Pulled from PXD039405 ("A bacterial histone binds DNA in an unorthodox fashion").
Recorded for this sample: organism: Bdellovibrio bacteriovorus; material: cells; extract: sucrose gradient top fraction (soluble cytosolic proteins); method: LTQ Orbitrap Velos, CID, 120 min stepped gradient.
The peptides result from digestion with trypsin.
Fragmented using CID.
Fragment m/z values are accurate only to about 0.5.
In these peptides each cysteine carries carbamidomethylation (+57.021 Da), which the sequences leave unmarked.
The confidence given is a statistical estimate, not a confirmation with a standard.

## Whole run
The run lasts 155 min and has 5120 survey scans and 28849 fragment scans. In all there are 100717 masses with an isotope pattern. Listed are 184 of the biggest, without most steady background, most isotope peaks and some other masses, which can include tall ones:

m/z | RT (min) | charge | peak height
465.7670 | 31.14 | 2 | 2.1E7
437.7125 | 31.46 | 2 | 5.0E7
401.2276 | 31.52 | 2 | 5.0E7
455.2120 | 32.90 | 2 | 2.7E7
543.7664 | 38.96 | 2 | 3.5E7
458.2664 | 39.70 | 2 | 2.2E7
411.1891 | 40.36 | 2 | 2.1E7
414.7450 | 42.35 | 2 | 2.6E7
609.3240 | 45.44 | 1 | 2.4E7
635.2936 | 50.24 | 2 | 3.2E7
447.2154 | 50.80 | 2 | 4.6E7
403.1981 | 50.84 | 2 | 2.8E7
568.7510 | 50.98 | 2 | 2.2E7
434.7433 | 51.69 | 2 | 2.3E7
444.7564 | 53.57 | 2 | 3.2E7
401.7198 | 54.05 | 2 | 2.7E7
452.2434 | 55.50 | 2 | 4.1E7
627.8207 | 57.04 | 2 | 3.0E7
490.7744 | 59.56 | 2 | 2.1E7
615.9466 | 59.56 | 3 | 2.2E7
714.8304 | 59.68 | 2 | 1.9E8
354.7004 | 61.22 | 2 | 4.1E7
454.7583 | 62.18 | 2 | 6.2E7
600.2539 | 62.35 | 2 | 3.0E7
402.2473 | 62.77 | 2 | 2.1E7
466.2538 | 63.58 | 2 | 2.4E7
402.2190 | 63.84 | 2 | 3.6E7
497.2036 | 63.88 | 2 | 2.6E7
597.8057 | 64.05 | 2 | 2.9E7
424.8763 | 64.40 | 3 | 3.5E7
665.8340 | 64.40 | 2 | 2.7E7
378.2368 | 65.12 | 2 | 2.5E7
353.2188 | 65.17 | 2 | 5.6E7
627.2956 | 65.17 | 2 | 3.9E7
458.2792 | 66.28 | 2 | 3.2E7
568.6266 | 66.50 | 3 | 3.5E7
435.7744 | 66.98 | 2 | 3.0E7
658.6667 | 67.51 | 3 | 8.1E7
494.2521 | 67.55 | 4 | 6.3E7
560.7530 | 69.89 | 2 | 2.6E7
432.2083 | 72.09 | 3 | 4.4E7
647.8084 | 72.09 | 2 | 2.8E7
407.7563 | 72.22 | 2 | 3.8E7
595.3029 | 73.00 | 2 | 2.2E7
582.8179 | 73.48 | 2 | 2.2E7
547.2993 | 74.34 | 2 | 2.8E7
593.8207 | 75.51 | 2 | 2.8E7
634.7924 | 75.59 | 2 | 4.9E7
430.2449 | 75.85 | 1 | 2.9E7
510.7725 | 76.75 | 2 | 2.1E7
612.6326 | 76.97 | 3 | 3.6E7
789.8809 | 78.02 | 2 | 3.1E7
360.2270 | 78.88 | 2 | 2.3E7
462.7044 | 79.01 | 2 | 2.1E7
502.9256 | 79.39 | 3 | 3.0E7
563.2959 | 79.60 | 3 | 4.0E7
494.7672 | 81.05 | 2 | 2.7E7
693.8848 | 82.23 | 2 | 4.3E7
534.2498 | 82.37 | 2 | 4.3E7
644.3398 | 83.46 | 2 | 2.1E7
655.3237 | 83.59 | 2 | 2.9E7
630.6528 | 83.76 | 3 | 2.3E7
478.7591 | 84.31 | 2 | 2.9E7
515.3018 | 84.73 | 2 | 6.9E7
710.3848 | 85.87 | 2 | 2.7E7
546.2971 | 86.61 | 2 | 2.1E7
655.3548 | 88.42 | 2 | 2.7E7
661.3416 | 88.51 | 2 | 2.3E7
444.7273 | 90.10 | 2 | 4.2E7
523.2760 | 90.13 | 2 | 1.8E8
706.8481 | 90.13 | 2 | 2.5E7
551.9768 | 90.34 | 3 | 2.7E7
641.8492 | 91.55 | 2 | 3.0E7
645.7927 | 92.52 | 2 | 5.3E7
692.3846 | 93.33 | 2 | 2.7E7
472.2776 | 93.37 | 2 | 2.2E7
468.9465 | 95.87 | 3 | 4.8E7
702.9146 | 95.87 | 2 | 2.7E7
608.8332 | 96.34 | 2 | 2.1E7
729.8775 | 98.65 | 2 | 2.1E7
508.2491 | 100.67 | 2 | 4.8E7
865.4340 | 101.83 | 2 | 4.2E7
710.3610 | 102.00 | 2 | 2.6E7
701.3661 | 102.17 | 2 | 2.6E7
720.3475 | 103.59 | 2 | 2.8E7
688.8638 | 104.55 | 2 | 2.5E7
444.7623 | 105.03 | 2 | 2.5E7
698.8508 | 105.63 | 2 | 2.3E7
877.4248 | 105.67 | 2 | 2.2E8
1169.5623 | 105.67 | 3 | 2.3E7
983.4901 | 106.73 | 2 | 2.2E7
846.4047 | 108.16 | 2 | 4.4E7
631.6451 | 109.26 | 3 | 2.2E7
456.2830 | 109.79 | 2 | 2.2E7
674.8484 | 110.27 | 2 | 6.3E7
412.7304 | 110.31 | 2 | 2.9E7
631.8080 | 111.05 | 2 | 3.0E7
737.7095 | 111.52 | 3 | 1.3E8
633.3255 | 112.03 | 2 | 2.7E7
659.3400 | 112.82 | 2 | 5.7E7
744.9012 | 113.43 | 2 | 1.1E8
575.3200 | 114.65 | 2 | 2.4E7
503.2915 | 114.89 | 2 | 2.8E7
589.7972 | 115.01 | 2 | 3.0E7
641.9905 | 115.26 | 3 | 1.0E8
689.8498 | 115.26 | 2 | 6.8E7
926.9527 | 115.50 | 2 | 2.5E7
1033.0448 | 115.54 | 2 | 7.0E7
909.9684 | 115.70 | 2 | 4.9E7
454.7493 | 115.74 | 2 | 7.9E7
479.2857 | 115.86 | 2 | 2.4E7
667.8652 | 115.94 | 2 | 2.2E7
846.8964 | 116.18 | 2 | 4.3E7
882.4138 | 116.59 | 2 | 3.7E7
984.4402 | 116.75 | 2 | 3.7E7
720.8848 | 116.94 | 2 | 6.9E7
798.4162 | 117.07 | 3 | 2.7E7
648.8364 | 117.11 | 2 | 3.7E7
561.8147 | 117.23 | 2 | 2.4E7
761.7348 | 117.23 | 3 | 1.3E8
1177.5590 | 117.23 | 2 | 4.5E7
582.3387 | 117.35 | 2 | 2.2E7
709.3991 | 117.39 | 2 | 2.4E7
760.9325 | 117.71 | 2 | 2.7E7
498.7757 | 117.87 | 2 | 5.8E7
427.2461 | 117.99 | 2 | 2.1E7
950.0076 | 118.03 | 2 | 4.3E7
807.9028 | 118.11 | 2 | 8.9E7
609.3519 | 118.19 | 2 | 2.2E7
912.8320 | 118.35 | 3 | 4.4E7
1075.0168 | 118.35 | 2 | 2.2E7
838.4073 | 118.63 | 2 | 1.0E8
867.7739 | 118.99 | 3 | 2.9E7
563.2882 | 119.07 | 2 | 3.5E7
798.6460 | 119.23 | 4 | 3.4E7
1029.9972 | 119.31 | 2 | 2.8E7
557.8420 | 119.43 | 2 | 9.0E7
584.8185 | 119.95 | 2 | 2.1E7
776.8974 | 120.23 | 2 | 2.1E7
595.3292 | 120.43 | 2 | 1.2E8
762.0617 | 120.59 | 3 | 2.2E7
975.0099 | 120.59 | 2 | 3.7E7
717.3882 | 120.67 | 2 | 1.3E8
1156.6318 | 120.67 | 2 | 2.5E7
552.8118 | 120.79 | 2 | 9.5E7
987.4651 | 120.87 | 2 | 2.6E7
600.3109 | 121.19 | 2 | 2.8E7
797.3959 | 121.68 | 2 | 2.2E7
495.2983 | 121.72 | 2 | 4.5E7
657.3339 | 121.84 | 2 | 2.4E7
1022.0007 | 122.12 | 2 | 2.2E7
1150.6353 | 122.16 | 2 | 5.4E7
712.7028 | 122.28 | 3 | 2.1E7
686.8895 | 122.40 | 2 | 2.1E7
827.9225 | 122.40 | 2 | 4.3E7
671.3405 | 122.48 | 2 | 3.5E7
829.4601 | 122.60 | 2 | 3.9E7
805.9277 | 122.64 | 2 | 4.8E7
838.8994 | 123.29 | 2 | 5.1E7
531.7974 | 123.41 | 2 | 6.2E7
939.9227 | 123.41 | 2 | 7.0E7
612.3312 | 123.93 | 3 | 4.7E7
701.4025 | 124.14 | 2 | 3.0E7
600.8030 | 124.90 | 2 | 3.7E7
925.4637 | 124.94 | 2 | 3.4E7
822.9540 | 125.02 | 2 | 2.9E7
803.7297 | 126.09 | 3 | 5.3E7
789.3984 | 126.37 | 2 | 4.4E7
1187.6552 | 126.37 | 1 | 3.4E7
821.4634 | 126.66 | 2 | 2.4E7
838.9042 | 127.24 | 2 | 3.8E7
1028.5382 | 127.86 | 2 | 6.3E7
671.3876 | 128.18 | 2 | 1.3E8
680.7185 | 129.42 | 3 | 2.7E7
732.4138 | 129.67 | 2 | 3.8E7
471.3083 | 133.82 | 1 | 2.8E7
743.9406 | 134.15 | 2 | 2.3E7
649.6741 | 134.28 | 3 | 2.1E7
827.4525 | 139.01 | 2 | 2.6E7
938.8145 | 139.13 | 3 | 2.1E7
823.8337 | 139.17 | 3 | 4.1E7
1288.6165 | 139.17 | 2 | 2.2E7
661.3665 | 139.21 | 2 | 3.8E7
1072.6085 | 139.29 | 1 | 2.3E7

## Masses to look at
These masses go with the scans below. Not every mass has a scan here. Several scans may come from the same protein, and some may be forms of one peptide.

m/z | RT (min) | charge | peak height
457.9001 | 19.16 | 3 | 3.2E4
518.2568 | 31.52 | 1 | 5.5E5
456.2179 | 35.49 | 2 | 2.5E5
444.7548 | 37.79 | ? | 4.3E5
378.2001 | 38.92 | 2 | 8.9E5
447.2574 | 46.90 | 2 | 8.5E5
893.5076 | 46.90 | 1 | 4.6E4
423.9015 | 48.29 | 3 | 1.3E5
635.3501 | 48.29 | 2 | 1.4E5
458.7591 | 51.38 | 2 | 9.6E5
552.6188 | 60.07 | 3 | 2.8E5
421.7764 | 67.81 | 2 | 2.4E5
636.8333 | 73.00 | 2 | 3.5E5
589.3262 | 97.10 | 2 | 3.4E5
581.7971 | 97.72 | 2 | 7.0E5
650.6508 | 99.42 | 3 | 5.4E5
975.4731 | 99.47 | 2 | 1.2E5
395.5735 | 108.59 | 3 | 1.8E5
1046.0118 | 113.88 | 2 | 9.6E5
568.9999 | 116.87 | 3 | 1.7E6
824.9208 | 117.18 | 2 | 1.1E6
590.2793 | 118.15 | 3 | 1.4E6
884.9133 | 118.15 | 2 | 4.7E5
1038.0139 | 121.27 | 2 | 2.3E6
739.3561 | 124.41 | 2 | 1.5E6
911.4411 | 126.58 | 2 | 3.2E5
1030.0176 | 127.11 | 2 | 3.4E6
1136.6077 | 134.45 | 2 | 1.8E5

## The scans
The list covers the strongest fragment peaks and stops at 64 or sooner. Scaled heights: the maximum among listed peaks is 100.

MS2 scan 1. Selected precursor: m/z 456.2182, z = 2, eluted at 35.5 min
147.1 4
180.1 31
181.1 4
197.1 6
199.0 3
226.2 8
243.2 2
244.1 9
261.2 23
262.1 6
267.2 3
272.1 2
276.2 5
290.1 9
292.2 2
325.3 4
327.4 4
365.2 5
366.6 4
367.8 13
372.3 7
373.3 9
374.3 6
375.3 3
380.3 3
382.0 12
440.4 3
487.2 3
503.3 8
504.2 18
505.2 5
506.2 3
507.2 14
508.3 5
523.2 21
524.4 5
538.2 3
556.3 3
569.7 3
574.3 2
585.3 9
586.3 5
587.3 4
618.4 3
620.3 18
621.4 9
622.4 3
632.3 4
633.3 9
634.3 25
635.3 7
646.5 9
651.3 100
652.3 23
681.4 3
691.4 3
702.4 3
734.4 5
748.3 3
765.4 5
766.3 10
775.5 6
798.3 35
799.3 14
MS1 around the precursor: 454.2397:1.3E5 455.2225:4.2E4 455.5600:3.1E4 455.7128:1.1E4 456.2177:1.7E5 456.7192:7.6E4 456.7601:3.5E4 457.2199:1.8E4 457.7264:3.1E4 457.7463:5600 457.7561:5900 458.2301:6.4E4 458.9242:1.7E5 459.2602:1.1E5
Proposed sequence: IM[+15.9949]QDFNK
Assignment confidence: very strong
Protein: O-methyltransferase (Bd0381, Q6MQS9)
Fragment assignments:
651.3	y5
798.3	y6
634.3	b5-NH3 or y5-NH3
261.2	y2 or b2
652.3	y5 13C
523.2	y4
504.2	b4
799.3	y6 13C
244.1	y2-NH3 or b2-NH3
633.3	y5-H2O or b5-H2O
765.4	b6
524.4	y4 13C
147.1	y1
748.3	b6-NH3
487.2	b4-NH3

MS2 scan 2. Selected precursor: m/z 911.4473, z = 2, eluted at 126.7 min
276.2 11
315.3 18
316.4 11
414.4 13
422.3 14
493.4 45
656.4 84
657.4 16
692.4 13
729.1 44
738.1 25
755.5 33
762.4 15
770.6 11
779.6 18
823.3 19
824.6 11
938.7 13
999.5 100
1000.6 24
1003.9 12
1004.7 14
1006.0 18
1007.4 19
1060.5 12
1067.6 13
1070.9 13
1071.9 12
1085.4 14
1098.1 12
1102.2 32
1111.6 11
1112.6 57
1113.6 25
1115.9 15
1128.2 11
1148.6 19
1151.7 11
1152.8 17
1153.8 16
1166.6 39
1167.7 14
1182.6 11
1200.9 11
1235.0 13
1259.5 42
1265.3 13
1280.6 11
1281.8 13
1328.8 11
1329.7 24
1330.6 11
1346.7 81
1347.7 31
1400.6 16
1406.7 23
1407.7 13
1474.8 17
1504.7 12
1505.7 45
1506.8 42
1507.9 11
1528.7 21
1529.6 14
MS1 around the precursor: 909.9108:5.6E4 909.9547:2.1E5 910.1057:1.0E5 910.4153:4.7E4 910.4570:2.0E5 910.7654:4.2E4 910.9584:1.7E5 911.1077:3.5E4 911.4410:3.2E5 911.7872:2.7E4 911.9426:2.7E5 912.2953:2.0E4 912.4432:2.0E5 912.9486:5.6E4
Proposed sequence: SLFQSM[+15.9949]IDEVYAQFK
Assignment confidence: very strong
Protein: Signal peptide peptidase (sppA, Q6MP04)
Fragment assignments:
999.5	y8
656.4	y5
1346.7	y11
1112.6	y9
493.4	y4
729.1	y12-H2O++
1259.5	y10
1166.6	b10
755.5	y6
1347.7	y11 13C
1113.6	y9 13C
738.1	y12++
1000.6	y8 13C
1329.7	b11
1528.7	b13
1148.6	b10-H2O
823.3	b7
1474.8	y12
1400.6	b12
657.4	y5 13C
422.3	y3
1167.7	b10 13C
1529.6	b13 13C
692.4	b6-H2O
1067.6	b9
1330.6	b11 13C
276.2	y2-H2O

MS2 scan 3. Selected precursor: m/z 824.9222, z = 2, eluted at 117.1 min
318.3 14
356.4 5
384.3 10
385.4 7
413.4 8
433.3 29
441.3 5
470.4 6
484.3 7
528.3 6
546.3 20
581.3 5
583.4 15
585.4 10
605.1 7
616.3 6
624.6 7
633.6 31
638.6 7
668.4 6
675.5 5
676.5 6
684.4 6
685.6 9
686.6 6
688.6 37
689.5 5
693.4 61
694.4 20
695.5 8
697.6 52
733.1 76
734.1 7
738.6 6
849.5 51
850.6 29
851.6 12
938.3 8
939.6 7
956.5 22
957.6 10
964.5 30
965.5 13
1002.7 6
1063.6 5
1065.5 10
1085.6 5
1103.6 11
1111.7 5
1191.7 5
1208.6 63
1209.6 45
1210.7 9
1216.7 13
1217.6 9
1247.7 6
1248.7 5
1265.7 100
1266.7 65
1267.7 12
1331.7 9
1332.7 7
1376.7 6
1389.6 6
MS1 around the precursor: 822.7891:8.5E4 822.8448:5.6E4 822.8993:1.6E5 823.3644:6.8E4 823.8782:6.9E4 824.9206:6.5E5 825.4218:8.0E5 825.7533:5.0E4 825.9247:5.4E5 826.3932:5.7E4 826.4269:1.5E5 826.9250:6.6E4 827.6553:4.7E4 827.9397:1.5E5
Proposed sequence: IAAQGPFDGVFIDGNK
Assignment confidence: very strong
Protein: O-methyltransferase (Bd0381, Q6MQS9)
Fragment assignments:
1265.7	y12
733.1	y14++
1266.7	y12 13C
1208.6	y11
693.4	y6
697.6	y13++
849.5	y8
1209.6	y11 13C
688.6	y13-H2O++
633.6	y12++
964.5	y9
850.6	y8 13C
433.3	y4
956.5	b10
546.3	y5
694.4	y6 13C
318.3	y3
1216.7	b12
965.5	y9 13C
1103.6	b11
957.6	b10 13C
384.3	b4
1217.6	b12 13C
685.6	b7
1331.7	b13
413.4	a5
605.1	y11++
939.6	b10-NH3
1332.7	b13 13C
1247.7	y12-H2O
668.4	b7-NH3
676.5	y6-NH3
528.3	y5-H2O
1376.7	y13-NH3
1111.7	y10
1085.6	b11-H2O
441.3	b5
356.4	a4
675.5	y6-H2O

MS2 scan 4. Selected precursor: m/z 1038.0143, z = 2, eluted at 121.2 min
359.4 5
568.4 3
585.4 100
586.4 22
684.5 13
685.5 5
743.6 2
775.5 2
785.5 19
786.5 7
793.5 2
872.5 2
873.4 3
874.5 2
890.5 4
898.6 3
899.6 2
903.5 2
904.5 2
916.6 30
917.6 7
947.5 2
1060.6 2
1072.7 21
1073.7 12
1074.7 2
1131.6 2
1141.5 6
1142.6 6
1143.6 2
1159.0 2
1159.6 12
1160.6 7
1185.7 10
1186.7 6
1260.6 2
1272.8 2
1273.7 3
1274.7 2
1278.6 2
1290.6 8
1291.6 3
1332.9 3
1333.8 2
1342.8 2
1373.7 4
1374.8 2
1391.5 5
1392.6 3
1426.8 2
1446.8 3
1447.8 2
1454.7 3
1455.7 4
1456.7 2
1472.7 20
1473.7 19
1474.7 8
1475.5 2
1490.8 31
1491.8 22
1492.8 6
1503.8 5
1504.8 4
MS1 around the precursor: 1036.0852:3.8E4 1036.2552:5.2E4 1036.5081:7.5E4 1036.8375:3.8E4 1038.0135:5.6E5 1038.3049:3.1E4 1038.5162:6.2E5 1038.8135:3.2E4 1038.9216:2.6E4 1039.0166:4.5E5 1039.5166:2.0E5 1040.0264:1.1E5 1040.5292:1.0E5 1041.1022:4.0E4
Proposed sequence: VIDDEGNM[+15.9949]LGVMTVPEALR
Assignment confidence: very strong
Protein: Translation initiation factor IF-3 (infC, A0A1Z3N990)
Fragment assignments:
585.4	y5
1490.8	b14
916.6	y8
1491.8	b14 13C
586.4	y5 13C
1072.7	y10
1472.7	b14-H2O
785.5	y7
684.5	y6
1159.6	b11
1073.7	y10 13C
1185.7	y11
1290.6	b12
917.6	y8 13C
786.5	y7 13C
1160.6	b11 13C
1142.6	b11-NH3
1186.7	y11 13C
685.5	y6 13C
1391.5	b13
359.4	y3
1503.8	y14
1504.8	y14 13C
890.5	b8
1373.7	b13-H2O
1332.9	y12
873.4	b8-NH3
568.4	y5-NH3
1273.7	b12-NH3
1392.6	b13 13C
1446.8	y13
898.6	y8-H2O
1291.6	b12 13C
1333.8	y12 13C
1060.6	b10
1143.6	b11-NH3 13C
1447.8	y13 13C
1274.7	b12-NH3 13C
899.6	y8-H2O 13C

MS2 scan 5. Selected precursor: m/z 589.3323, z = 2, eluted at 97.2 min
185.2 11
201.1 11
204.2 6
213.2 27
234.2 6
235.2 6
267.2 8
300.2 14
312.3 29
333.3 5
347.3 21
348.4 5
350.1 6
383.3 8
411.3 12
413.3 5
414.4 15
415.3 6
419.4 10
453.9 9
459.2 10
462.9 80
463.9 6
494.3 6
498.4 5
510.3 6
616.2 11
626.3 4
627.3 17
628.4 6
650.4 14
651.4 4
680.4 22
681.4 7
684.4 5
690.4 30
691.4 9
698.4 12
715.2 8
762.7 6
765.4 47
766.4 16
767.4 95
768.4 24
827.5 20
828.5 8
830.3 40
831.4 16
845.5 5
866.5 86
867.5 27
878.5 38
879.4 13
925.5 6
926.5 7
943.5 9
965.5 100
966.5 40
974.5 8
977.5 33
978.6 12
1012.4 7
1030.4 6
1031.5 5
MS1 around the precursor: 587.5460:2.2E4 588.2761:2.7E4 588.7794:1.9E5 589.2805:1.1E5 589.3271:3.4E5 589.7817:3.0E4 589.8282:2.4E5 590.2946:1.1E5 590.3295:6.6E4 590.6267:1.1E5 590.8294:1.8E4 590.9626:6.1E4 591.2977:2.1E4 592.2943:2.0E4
Proposed sequence: VLVVSEAFEGK
Assignment confidence: strong
Protein: BolA-like protein (bolA, Q6MND0)
Fragment assignments:
965.5	y9
767.4	y7
866.5	y8
966.5	y9 13C
312.3	b3
867.5	y8 13C
213.2	b2
768.4	y7 13C
680.4	y6
827.5	b8-H2O
627.3	b6
411.3	b4
698.4	b7
185.2	a2
383.3	a4
974.5	b9
681.4	y6 13C
204.2	y2
628.4	b6 13C
498.4	b5
333.3	y3
845.5	b8

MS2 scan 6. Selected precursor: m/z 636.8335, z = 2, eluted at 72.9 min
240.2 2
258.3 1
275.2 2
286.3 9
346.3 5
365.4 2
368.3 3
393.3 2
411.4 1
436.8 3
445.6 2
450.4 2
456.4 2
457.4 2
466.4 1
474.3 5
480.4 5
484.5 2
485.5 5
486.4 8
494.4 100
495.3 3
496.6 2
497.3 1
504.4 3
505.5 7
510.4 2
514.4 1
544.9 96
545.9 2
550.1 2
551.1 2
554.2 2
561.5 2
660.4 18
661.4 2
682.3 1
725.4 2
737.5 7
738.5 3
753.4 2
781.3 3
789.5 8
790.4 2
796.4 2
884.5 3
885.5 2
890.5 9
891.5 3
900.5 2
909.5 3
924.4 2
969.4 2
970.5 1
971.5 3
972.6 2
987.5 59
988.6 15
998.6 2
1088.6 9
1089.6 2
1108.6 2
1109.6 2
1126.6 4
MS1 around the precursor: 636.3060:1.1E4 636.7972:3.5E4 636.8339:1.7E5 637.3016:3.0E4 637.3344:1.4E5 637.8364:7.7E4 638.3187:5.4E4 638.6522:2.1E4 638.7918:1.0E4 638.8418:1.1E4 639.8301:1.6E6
Proposed sequence: ALTPTEWQAQK
Assignment confidence: very strong
Protein: BolA-like protein (bolA, Q6MND0)
Fragment assignments:
494.4	y8++
544.9	y9++
987.5	y8
660.4	y5
988.6	y8 13C
890.5	y7
1088.6	y9
286.3	b3
789.5	y6
474.3	y4
346.3	y3
1126.6	b10
909.5	b8-H2O
436.8	y7-H2O++
891.5	y7 13C
1089.6	y9 13C
661.4	y5 13C
790.4	y6 13C

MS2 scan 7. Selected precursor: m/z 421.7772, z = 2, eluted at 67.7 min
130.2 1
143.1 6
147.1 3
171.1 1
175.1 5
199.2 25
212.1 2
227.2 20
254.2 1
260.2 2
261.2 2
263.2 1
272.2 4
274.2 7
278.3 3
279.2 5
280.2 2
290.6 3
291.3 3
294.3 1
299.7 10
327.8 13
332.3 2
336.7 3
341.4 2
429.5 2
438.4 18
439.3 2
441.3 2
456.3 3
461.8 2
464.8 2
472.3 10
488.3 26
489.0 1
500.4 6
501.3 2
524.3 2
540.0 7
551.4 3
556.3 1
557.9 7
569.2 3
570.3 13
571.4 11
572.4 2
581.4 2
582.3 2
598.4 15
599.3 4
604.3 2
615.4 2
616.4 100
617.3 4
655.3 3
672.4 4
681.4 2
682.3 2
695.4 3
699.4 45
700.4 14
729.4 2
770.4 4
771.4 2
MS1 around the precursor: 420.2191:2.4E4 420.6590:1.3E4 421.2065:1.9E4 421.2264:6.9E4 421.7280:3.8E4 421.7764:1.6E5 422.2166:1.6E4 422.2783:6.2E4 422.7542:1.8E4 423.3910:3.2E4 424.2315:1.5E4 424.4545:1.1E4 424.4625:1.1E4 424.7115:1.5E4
Proposed sequence: LIQTLVR
Assignment confidence: very strong
Protein: O-methyltransferase (Bd0381, Q6MQS9)
Fragment assignments:
616.4	y5
488.3	y4
199.2	a2
227.2	b2
438.4	b4-H2O
598.4	y5-H2O
299.7	y5-H2O++
274.2	y2
175.1	y1
617.3	y5 13C
456.3	b4
551.4	b5-H2O

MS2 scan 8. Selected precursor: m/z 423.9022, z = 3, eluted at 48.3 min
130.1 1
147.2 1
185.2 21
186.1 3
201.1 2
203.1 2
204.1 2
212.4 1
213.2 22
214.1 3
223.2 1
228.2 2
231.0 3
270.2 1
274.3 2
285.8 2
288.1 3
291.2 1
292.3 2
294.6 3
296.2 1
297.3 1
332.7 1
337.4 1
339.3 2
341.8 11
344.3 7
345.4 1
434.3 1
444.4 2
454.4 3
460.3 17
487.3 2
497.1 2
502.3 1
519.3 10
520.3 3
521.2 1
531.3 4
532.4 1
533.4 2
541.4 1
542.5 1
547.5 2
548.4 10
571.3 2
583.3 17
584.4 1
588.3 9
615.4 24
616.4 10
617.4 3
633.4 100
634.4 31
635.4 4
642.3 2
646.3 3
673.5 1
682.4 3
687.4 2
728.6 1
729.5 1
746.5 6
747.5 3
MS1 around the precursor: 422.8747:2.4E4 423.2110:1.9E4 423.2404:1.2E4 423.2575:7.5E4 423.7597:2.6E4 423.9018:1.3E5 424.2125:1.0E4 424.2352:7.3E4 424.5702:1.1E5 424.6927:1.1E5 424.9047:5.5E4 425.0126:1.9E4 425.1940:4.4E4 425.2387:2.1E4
Proposed sequence: RSPIEVQGEVR
Assignment confidence: very strong
Protein: Hemolysin (yugS, Q6MQ43)
Fragment assignments:
583.3	b5
460.3	y4
341.8	b6++
548.4	b10++ or y10-H2O++
588.3	y5
344.3	y6++
454.4	b4
682.4	b6
292.3	b5++
571.3	y5-NH3
584.4	b5 13C

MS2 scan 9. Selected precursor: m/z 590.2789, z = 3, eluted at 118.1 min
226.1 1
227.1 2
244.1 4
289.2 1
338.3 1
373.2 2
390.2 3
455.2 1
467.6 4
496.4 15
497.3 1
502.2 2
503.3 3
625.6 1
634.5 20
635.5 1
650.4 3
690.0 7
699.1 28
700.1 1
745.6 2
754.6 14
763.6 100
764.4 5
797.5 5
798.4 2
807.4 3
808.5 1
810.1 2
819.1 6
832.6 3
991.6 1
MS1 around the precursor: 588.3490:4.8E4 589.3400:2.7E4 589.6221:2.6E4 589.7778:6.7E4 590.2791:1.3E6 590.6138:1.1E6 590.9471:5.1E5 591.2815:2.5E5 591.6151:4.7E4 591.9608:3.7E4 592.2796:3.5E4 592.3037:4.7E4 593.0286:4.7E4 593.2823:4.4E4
Proposed sequence: DQEEYLGHFFLGGEK
Assignment confidence: very strong
Protein: Hemolysin (yugS, Q6MQ43)
Fragment assignments:
763.6	y13++
699.1	y12++
634.5	y11++
496.4	y9++
754.6	y13-H2O++
690.0	y12-H2O++
797.5	y7
244.1	b2
467.6	y8++
650.4	y6
390.2	y4
503.3	y5
798.4	y7 13C
502.2	b4

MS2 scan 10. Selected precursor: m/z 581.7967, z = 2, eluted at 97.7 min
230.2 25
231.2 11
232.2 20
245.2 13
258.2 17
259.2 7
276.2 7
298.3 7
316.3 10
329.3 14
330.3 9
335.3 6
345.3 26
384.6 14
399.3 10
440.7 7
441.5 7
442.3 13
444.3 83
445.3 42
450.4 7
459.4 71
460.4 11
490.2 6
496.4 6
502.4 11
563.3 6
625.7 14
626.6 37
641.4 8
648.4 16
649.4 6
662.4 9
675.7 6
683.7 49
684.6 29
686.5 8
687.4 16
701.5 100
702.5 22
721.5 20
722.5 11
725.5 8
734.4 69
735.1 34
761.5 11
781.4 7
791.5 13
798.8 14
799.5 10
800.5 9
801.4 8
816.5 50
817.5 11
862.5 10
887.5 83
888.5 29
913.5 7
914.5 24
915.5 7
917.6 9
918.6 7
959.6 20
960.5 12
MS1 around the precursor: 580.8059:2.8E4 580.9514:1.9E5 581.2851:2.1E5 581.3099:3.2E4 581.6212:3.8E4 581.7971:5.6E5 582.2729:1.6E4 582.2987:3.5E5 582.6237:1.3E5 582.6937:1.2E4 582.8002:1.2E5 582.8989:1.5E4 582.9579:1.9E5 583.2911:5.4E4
Proposed sequence: QFADELNLGR
Assignment confidence: very strong
Protein: O-methyltransferase (Bd0381, Q6MQS9)
Fragment assignments:
701.5	y6
444.3	b4-H2O or y8++
887.5	y8
459.4	y4
816.5	y7
888.5	y8 13C
345.3	y3
914.5	b8-NH3
702.5	y6 13C
232.2	y2
258.2	b2-H2O
687.4	b6-NH3
329.3	b3-H2O
442.3	y4-NH3
460.4	y4 13C
817.5	y7 13C
686.5	b6-H2O
441.5	y4-H2O
276.2	b2
915.5	b8-NH3 13C
913.5	b8-H2O
563.3	a5

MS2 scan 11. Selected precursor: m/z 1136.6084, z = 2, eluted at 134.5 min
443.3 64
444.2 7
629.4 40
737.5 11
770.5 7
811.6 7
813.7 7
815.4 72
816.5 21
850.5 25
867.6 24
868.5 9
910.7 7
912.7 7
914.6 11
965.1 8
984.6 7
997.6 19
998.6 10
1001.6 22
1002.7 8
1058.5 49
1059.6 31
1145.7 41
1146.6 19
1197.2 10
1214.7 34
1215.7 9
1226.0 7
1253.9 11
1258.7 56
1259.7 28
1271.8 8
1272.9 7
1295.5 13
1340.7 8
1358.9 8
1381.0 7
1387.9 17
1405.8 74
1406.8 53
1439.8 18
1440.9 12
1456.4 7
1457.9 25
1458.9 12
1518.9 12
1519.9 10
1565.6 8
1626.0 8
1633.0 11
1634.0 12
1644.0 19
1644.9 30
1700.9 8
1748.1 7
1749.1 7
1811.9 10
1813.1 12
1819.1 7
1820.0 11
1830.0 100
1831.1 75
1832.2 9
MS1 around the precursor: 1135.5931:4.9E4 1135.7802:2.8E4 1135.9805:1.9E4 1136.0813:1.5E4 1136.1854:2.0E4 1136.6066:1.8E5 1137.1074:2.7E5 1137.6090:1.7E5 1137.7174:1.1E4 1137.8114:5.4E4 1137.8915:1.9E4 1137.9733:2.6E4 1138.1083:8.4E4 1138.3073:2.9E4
Proposed sequence: GGLILADNIFLSGSVWGEPAQK
Assignment confidence: very strong
Protein: O-methyltransferase (Bd0381, Q6MQS9)
Fragment assignments:
1830.0	b18
1831.1	b18 13C
1405.8	y13
815.4	y7
443.3	y4
1258.7	y12
1406.8	y13 13C
1058.5	y10
1145.7	y11
629.4	y6
1214.7	b12
1059.6	y10 13C
1259.7	y12 13C
850.5	b9-NH3
1457.9	b15
867.6	b9
1001.6	y9
816.5	y7 13C
1146.6	y11 13C
1644.0	b16
997.6	b10-NH3
1439.8	b15-H2O
1634.0	y15 13C
1440.9	b15-H2O 13C
1458.9	b15 13C
1518.9	y14
1633.0	y15
914.6	y8
737.5	b8-NH3
998.6	b10-NH3 13C
1519.9	y14 13C
1811.9	b18-H2O
1215.7	b12 13C
868.5	b9 13C
1700.9	b17
1358.9	b14
1340.7	b14-H2O
1271.8	b13
1626.0	b16-H2O
1002.7	y9 13C
444.2	y4 13C
1749.1	y16 13C
984.6	y9-NH3
1272.9	b13 13C
1748.1	y16
1819.1	y17

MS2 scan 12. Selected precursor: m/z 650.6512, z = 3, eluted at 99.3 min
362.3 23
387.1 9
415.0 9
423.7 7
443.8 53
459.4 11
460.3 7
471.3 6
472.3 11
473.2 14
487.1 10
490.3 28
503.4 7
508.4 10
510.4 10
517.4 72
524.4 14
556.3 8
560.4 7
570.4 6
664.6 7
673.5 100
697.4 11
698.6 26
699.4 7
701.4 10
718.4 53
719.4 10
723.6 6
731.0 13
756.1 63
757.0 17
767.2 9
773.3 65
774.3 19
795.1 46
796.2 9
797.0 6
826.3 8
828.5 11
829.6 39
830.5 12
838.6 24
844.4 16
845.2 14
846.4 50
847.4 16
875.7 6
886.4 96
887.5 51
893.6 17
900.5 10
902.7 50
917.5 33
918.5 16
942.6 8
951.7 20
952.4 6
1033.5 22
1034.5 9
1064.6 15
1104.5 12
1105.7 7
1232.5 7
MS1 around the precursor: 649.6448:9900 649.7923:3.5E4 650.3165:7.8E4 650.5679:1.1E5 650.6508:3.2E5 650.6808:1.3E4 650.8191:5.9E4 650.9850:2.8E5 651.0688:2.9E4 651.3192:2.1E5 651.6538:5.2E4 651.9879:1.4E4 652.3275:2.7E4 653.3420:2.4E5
Proposed sequence: HGEYSAQIFAQLDQSQK
Assignment confidence: very strong
Protein: O-methyltransferase (Bd0381, Q6MQS9)
Fragment assignments:
673.5	b12++
886.4	b8
517.4	b9++
773.3	b7
718.4	y6
443.8	b8++
887.5	b8 13C
846.4	y7
902.7	b16++
795.1	b14++
829.6	b15-H2O++
917.5	y8
490.3	y4
838.6	b15++
362.3	y3
1033.5	b9
774.3	b7 13C
893.6	b16-H2O++
847.4	y7 13C
918.5	y8 13C
1064.6	y9
473.2	y4-NH3
731.0	b13++
1104.5	b10
828.5	y7-H2O
459.4	y8++
472.3	y4-H2O
508.4	b9-H2O++
719.4	y6 13C
900.5	y8-NH3
487.1	b4
1034.5	b9 13C
387.1	b7++
556.3	b5-H2O
423.7	y7++
1232.5	b11
1105.7	b10 13C
664.6	b12-H2O++
723.6	y13-H2O++

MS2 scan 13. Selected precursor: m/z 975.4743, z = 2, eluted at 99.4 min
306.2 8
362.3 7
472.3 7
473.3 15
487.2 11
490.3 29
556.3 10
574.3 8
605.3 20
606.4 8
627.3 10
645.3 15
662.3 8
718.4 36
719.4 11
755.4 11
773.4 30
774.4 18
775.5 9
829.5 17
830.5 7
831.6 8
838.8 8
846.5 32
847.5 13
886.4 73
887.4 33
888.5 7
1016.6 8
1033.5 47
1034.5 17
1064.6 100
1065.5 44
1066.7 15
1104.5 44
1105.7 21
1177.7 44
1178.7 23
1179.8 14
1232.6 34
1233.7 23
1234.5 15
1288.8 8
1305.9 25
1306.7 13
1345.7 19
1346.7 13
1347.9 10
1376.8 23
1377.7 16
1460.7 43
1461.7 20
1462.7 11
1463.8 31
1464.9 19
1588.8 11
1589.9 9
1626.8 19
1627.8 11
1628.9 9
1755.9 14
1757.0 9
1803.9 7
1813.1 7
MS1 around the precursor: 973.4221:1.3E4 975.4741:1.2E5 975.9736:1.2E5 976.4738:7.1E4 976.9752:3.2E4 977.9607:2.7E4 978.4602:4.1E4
Same neutral mass as scan 12, at another charge and at about the same time. Recurring here: that scan's b9, b10, b11, y3, y4, y6, y7 and y9.
Proposed sequence: HGEYSAQIFAQLDQSQK
Assignment confidence: very strong
Protein: O-methyltransferase (Bd0381, Q6MQS9)
Fragment assignments:
1064.6	y9
886.4	b8
1033.5	b9
1104.5	b10
1065.5	y9 13C
1177.7	y10
1460.7	b13
718.4	y6
1232.6	b11
887.4	b8 13C
846.5	y7
1463.8	y13
773.4	b7
490.3	y4
1305.9	y11
1178.7	y10 13C
1233.7	b11 13C
1376.8	y12
1105.7	b10 13C
1461.7	b13 13C
605.3	y5
1345.7	b12
1464.9	y13 13C
1626.8	y14
774.4	b7 13C
829.5	y7-NH3 or b15-H2O++
1034.5	b9 13C
1377.7	y12 13C
473.3	y4-NH3
645.3	b6
1755.9	y15
1306.7	y11 13C
1346.7	b12 13C
847.5	y7 13C
1588.8	b14
487.2	b4
1627.8	y14 13C
755.4	b7-H2O
719.4	y6 13C
627.3	b6-H2O
556.3	b5-H2O
1757.0	y15 13C
1589.9	b14 13C
574.3	b5
1016.6	b9-NH3
306.2	b3-H2O
606.4	y5 13C
1288.8	y11-NH3
1813.1	y16
1803.9	b16
472.3	y4-H2O
362.3	y3

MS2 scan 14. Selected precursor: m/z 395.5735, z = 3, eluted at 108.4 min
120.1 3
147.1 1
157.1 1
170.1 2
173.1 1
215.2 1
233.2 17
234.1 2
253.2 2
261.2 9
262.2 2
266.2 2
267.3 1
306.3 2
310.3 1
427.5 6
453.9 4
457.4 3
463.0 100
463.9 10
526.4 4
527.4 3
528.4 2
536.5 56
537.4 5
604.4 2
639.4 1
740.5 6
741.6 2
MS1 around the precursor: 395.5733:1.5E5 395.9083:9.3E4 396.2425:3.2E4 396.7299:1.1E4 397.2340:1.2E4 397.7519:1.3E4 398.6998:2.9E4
Proposed sequence: LFAITLEIHK
Assignment confidence: very strong
Protein: Hemolysin (yugS, Q6MQ43)
Fragment assignments:
463.0	y8++
536.5	y9++
233.2	a2
261.2	b2
427.5	y7++
740.5	y6
453.9	y8-H2O++
526.4	y4
120.1	imm. F
741.6	y6 13C
639.4	y5

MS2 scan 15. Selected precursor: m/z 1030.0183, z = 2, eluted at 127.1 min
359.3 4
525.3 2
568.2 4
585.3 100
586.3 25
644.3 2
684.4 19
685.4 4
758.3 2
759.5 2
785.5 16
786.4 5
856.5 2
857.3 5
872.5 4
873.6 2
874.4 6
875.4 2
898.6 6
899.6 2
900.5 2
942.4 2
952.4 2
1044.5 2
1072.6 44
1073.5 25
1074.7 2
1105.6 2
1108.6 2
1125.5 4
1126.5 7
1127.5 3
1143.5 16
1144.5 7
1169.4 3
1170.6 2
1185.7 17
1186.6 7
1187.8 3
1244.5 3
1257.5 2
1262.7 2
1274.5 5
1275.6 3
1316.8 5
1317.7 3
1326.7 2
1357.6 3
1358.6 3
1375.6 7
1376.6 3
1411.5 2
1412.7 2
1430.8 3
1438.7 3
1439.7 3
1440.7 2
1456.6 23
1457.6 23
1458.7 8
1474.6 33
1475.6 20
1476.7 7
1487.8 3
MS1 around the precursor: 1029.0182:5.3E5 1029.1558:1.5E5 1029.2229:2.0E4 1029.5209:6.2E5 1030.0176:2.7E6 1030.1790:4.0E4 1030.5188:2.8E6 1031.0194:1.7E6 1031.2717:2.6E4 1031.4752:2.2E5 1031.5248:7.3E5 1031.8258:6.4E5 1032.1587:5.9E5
Relative to scan 4, the neutral mass is about 15.99 Da lighter. The peaks in common include scan 4's y3, y5, y6, y7, y10 and y11. Shifted by that mass: that scan's b8 to 874.4, b10 to 1044.5, b11 to 1143.5, b12 to 1274.5, b13 to 1375.6.
Proposed sequence: VIDDEGNMLGVMTVPEALR
Assignment confidence: very strong
Protein: Translation initiation factor IF-3 (infC, A0A1Z3N990)
Fragment assignments:
585.3	y5
1072.6	y10
1474.6	b14
586.3	y5 13C
1073.5	y10 13C
1457.6	b14-NH3
1456.6	b14-H2O
1475.6	b14 13C
684.4	y6
1185.7	y11
785.5	y7
1143.5	b11
1458.7	b14-NH3 13C
1126.5	b11-NH3
1375.6	b13
1186.6	y11 13C
1144.5	b11 13C
898.6	y8-H2O
874.4	b8
1316.8	y12
1274.5	b12
857.3	b8-NH3
786.4	y7 13C
685.4	y6 13C
359.3	y3
1125.5	b11-H2O
568.2	y5-NH3
1357.6	b13-H2O
1275.6	b12 13C
1127.5	b11-NH3 13C
1430.8	y13
1487.8	y14
1317.7	y12 13C
1376.6	b13 13C
875.4	b8 13C
1257.5	b12-NH3
1044.5	b10

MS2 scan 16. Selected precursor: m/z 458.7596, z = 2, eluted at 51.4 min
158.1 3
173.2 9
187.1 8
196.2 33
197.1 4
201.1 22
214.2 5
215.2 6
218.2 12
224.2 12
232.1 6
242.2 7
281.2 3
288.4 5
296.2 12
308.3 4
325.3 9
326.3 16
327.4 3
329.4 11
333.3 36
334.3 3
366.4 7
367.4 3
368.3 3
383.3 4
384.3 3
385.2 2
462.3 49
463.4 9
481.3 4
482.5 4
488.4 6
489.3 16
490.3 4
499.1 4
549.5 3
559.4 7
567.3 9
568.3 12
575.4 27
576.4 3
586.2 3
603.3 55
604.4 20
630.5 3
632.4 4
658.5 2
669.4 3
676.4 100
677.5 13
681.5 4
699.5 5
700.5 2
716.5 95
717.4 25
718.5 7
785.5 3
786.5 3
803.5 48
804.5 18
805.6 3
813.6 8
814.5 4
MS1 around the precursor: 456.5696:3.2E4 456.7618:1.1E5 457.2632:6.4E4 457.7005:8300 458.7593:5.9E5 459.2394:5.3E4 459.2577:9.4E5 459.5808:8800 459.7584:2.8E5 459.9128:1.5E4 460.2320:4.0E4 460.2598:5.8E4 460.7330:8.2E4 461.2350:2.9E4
Proposed sequence: ISINAAEAK
Assignment confidence: very strong
Protein: O-methyltransferase (Bd0381, Q6MQS9)
Fragment assignments:
716.5	y7
603.3	y6
803.5	y8
717.4	y7 13C
201.1	b2
604.4	y6 13C
804.5	y8 13C
489.3	y5
218.2	y2
296.2	b3-H2O
173.2	a2
490.3	y5 13C
681.5	b7-H2O
481.3	b5-H2O
786.5	y8-NH3
785.5	y8-H2O

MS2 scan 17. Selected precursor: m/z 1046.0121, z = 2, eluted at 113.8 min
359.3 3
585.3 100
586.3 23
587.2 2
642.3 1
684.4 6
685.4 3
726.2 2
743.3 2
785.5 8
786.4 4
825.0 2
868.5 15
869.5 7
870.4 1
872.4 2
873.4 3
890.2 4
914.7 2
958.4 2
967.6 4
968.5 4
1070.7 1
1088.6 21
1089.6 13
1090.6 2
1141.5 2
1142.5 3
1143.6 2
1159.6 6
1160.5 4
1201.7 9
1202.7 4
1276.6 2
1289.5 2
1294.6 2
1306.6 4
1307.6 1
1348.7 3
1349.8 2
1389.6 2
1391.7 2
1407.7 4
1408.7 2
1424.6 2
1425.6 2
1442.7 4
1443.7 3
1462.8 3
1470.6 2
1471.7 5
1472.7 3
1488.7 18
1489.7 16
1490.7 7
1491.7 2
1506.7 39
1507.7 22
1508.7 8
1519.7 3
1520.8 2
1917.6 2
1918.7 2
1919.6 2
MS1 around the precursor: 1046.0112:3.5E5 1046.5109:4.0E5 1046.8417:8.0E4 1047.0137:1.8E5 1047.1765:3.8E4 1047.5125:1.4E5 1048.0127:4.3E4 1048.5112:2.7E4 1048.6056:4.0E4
Compared with scan 4, this peptide measures about 16.00 Da heavier. The peaks in common include scan 4's b11, y3, y5, y6 and y7. Moved by the same mass: that scan's b12 to 1306.6, b13 to 1407.7, b14 to 1506.7, y10 to 1088.6, y11 to 1201.7.
Proposed sequence: VIDDEGNM[+15.9949]LGVM[+15.9949]TVPEALR
Assignment confidence: very strong
Protein: Translation initiation factor IF-3 (infC, A0A1Z3N990)
Fragment assignments:
585.3	y5
1506.7	b14
586.3	y5 13C
1507.7	b14 13C
1088.6	y10
1488.7	b14-H2O
1089.6	y10 13C
1201.7	y11
785.5	y7
684.4	y6
1159.6	b11
1202.7	y11 13C
1306.6	b12
1407.7	b13
1160.5	b11 13C
786.4	y7 13C
873.4	b8-NH3
1142.5	b11-NH3
359.3	y3
685.4	y6 13C
1462.8	y13
1348.7	y12
1519.7	y14
1289.5	b12-NH3
1520.8	y14 13C
1141.5	b11-H2O
1408.7	b13 13C
872.4	b8-H2O
1349.8	y12 13C
1143.6	b11-NH3 13C
1307.6	b12 13C

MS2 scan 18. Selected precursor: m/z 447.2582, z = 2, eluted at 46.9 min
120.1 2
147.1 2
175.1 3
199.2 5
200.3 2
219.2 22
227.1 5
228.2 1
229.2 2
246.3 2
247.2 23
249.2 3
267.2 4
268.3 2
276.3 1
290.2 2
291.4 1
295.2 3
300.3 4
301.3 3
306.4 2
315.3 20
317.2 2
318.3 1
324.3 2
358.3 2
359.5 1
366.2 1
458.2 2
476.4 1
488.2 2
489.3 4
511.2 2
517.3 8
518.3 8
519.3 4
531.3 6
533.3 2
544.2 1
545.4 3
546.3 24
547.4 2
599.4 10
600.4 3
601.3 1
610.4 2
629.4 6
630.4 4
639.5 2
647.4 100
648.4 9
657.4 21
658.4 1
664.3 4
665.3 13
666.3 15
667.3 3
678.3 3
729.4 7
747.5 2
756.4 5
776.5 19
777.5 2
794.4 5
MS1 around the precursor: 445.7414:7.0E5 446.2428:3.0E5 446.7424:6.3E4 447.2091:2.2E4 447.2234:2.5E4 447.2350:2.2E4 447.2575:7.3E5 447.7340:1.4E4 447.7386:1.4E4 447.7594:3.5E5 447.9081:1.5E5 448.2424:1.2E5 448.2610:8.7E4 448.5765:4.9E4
Proposed sequence: VFTGATAVK
Assignment confidence: very strong
Protein: Signal peptide peptidase (sppA, Q6MP04)
Fragment assignments:
647.4	y7
546.3	y6
247.2	b2
219.2	a2
315.3	y7-H2O++
776.5	y8-H2O
648.4	b7
729.4	b8-H2O
629.4	y7-H2O
794.4	y8
489.3	y5
147.1	y1
120.1	imm. F
317.2	y3
246.3	y2
547.4	y6 13C

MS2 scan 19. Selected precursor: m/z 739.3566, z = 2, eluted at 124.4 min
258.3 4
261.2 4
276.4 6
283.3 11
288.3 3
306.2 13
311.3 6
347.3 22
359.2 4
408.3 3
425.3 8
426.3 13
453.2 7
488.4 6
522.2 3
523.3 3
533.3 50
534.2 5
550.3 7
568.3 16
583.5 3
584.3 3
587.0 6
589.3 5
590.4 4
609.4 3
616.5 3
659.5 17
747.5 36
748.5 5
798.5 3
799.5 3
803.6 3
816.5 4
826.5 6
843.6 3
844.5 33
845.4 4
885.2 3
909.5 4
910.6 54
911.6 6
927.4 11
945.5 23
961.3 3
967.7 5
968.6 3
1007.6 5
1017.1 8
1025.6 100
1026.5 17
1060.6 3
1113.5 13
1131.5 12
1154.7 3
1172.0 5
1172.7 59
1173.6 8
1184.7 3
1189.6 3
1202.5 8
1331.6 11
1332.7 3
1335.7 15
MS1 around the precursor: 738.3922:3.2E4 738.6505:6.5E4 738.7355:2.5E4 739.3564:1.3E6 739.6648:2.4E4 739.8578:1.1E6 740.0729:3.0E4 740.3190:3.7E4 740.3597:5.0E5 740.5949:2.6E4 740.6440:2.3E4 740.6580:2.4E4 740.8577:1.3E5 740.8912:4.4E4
Proposed sequence: AAYFDYLTWAEK
Assignment confidence: very strong
Protein: O-methyltransferase (Bd0381, Q6MQS9)
Fragment assignments:
1025.6	y8
1172.7	y9
910.6	y7
533.3	y4
747.5	y6
844.5	b7
945.5	b8
347.3	y3
1026.5	y8 13C
659.5	y10-H2O++
568.3	b5
1335.7	y10
1113.5	b9-H2O
306.2	b3
1131.5	b9
927.4	b8-H2O
1331.6	b11
425.3	a4
1173.6	y9 13C
1202.5	b10
550.3	b5-H2O
453.2	b4
826.5	b7-H2O
911.6	y7 13C
276.4	y2
587.0	y9++
534.2	y4 13C
748.5	y6 13C
1007.6	y8-H2O
816.5	a7
845.4	b7 13C
1184.7	b10-H2O
1154.7	y9-H2O
288.3	b3-H2O
1332.7	b11 13C
616.5	y5-H2O

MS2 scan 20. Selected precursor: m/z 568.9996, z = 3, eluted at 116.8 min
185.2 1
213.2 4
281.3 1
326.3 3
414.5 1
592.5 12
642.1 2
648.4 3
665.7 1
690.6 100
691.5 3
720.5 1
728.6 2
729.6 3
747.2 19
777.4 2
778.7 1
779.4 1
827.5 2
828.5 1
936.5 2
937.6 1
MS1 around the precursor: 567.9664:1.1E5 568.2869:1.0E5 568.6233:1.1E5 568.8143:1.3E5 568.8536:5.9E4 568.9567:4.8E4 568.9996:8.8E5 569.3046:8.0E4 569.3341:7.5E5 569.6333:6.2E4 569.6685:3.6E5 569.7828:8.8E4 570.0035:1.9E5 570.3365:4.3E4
Proposed sequence: VLIPVPQELYHLQR
Assignment confidence: strong
Protein: Hemolysin (yugS, Q6MQ43)
Fragment assignments:
690.6	y11++
747.2	y12++
592.5	y9++
213.2	b2
729.6	b7-H2O
326.3	b3

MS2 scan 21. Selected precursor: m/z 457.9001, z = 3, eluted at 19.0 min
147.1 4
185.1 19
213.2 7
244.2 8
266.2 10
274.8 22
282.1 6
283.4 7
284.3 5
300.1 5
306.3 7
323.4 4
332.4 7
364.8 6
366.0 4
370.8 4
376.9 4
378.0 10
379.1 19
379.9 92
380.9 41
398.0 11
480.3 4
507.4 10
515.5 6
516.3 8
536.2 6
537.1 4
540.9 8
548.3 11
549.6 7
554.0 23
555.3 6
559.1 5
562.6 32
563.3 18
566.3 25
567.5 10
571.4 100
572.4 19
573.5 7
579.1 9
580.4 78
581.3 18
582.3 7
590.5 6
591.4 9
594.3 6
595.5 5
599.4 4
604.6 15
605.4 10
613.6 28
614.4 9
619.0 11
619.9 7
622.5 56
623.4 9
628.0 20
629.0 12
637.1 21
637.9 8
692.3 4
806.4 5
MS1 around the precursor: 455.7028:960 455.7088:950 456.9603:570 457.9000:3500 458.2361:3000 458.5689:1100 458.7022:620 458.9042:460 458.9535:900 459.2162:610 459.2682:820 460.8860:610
Proposed sequence: not identified

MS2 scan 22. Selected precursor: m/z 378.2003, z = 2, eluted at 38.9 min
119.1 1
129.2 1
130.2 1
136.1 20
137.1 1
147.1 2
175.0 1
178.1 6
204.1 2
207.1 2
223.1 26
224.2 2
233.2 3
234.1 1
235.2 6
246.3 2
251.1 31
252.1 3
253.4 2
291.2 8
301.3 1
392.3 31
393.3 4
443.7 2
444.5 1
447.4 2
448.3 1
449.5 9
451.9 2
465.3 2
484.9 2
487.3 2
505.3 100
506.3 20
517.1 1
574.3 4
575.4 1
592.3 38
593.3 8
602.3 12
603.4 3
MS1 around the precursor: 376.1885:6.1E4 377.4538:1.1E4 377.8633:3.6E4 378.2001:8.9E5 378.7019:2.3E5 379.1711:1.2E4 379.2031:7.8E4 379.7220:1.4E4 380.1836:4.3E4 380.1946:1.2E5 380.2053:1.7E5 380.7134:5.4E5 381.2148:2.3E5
Proposed sequence: YSITSGK
Assignment confidence: very strong
Protein: Signal peptide peptidase (sppA, Q6MP04)
Fragment assignments:
505.3	y5
592.3	y6
251.1	b2
392.3	y4
223.1	a2
506.3	y5 13C
291.2	y3
593.3	y6 13C
574.3	y6-H2O
393.3	y4 13C
233.2	b2-H2O
487.3	y5-H2O
204.1	y2
147.1	y1
447.4	b4-H2O
465.3	b4

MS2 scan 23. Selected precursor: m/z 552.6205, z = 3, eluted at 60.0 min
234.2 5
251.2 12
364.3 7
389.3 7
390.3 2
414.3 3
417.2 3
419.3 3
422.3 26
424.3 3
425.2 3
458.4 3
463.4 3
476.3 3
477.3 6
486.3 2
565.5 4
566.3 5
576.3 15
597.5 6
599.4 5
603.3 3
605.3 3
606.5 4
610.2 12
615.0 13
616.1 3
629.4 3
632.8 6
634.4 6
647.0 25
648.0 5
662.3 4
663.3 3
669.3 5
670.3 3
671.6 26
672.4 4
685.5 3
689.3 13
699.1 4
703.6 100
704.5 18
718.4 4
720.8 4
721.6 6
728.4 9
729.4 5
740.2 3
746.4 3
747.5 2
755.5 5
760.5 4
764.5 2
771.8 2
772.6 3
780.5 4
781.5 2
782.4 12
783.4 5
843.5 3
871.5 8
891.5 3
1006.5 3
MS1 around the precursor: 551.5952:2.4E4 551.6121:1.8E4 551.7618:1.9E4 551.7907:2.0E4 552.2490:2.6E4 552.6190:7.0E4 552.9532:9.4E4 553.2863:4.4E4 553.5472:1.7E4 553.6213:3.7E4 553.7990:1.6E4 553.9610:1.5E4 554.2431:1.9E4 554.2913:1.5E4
Proposed sequence: IHLVM[+15.9949]GDAREELEK
Assignment confidence: very strong
Protein: O-methyltransferase (Bd0381, Q6MQS9)
Fragment assignments:
703.6	y12++
647.0	y11++
251.2	b2
782.4	b7
364.3	b3
389.3	y3
597.5	y10++
634.4	b11++
783.4	b7 13C
755.5	b13++
463.4	b4
390.3	y3 13C

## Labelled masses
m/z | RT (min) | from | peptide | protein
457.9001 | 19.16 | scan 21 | no label | -
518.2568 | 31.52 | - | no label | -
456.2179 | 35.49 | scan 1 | IM[+15.9949]QDFNK | O-methyltransferase (Q6MQS9)
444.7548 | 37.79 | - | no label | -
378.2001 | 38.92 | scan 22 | YSITSGK | sppA
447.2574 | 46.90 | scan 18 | VFTGATAVK | sppA
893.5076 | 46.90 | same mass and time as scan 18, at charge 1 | VFTGATAVK | sppA
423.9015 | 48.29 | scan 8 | RSPIEVQGEVR | yugS
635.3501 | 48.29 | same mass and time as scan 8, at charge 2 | RSPIEVQGEVR | yugS
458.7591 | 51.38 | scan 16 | ISINAAEAK | O-methyltransferase (Q6MQS9)
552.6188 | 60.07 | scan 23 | IHLVM[+15.9949]GDAREELEK | O-methyltransferase (Q6MQS9)
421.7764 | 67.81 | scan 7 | LIQTLVR | O-methyltransferase (Q6MQS9)
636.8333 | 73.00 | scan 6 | ALTPTEWQAQK | bolA
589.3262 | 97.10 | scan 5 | VLVVSEAFEGK | bolA
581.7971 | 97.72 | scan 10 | QFADELNLGR | O-methyltransferase (Q6MQS9)
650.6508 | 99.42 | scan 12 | HGEYSAQIFAQLDQSQK | O-methyltransferase (Q6MQS9)
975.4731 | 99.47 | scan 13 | HGEYSAQIFAQLDQSQK | O-methyltransferase (Q6MQS9)
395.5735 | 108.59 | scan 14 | LFAITLEIHK | yugS
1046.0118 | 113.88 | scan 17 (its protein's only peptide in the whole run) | VIDDEGNM[+15.9949]LGVM[+15.9949]TVPEALR | infC (rests on one peptide)
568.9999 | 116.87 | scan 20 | VLIPVPQELYHLQR | yugS
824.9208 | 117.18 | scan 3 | IAAQGPFDGVFIDGNK | O-methyltransferase (Q6MQS9)
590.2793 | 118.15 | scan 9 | DQEEYLGHFFLGGEK | yugS
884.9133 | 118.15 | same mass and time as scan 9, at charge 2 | DQEEYLGHFFLGGEK | yugS
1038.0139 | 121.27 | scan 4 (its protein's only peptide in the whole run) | VIDDEGNM[+15.9949]LGVMTVPEALR | infC (rests on one peptide)
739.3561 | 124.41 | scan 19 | AAYFDYLTWAEK | O-methyltransferase (Q6MQS9)
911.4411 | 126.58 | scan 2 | SLFQSM[+15.9949]IDEVYAQFK | sppA
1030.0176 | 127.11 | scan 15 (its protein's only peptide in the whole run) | VIDDEGNMLGVMTVPEALR | infC (rests on one peptide)
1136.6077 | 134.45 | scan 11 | GGLILADNIFLSGSVWGEPAQK | O-methyltransferase (Q6MQS9)

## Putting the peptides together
- Scans 1, 3, 7, 10, 11, 12, 13, 16, 19 and 23: 9 peptides of O-methyltransferase (Bd0381, Q6MQS9). These scans cover residues 34-59, 99-115, 117-158, 163-184 and 192-198 of its 223 residues.
- Scans 2, 18 and 22: 3 peptides of Signal peptide peptidase (sppA, Q6MP04). These scans cover residues 160-166, 183-197 and 219-227 of its 322 residues.
- Scans 5 and 6: 2 peptides of BolA-like protein (bolA, Q6MND0). These scans cover residues 42-52 and 80-90 of its 110 residues.
- Scans 8, 9, 14 and 20: 4 peptides of Hemolysin (yugS, Q6MQ43). These scans cover residues 65-79, 93-106, 172-182 and 211-220 of its 225 residues.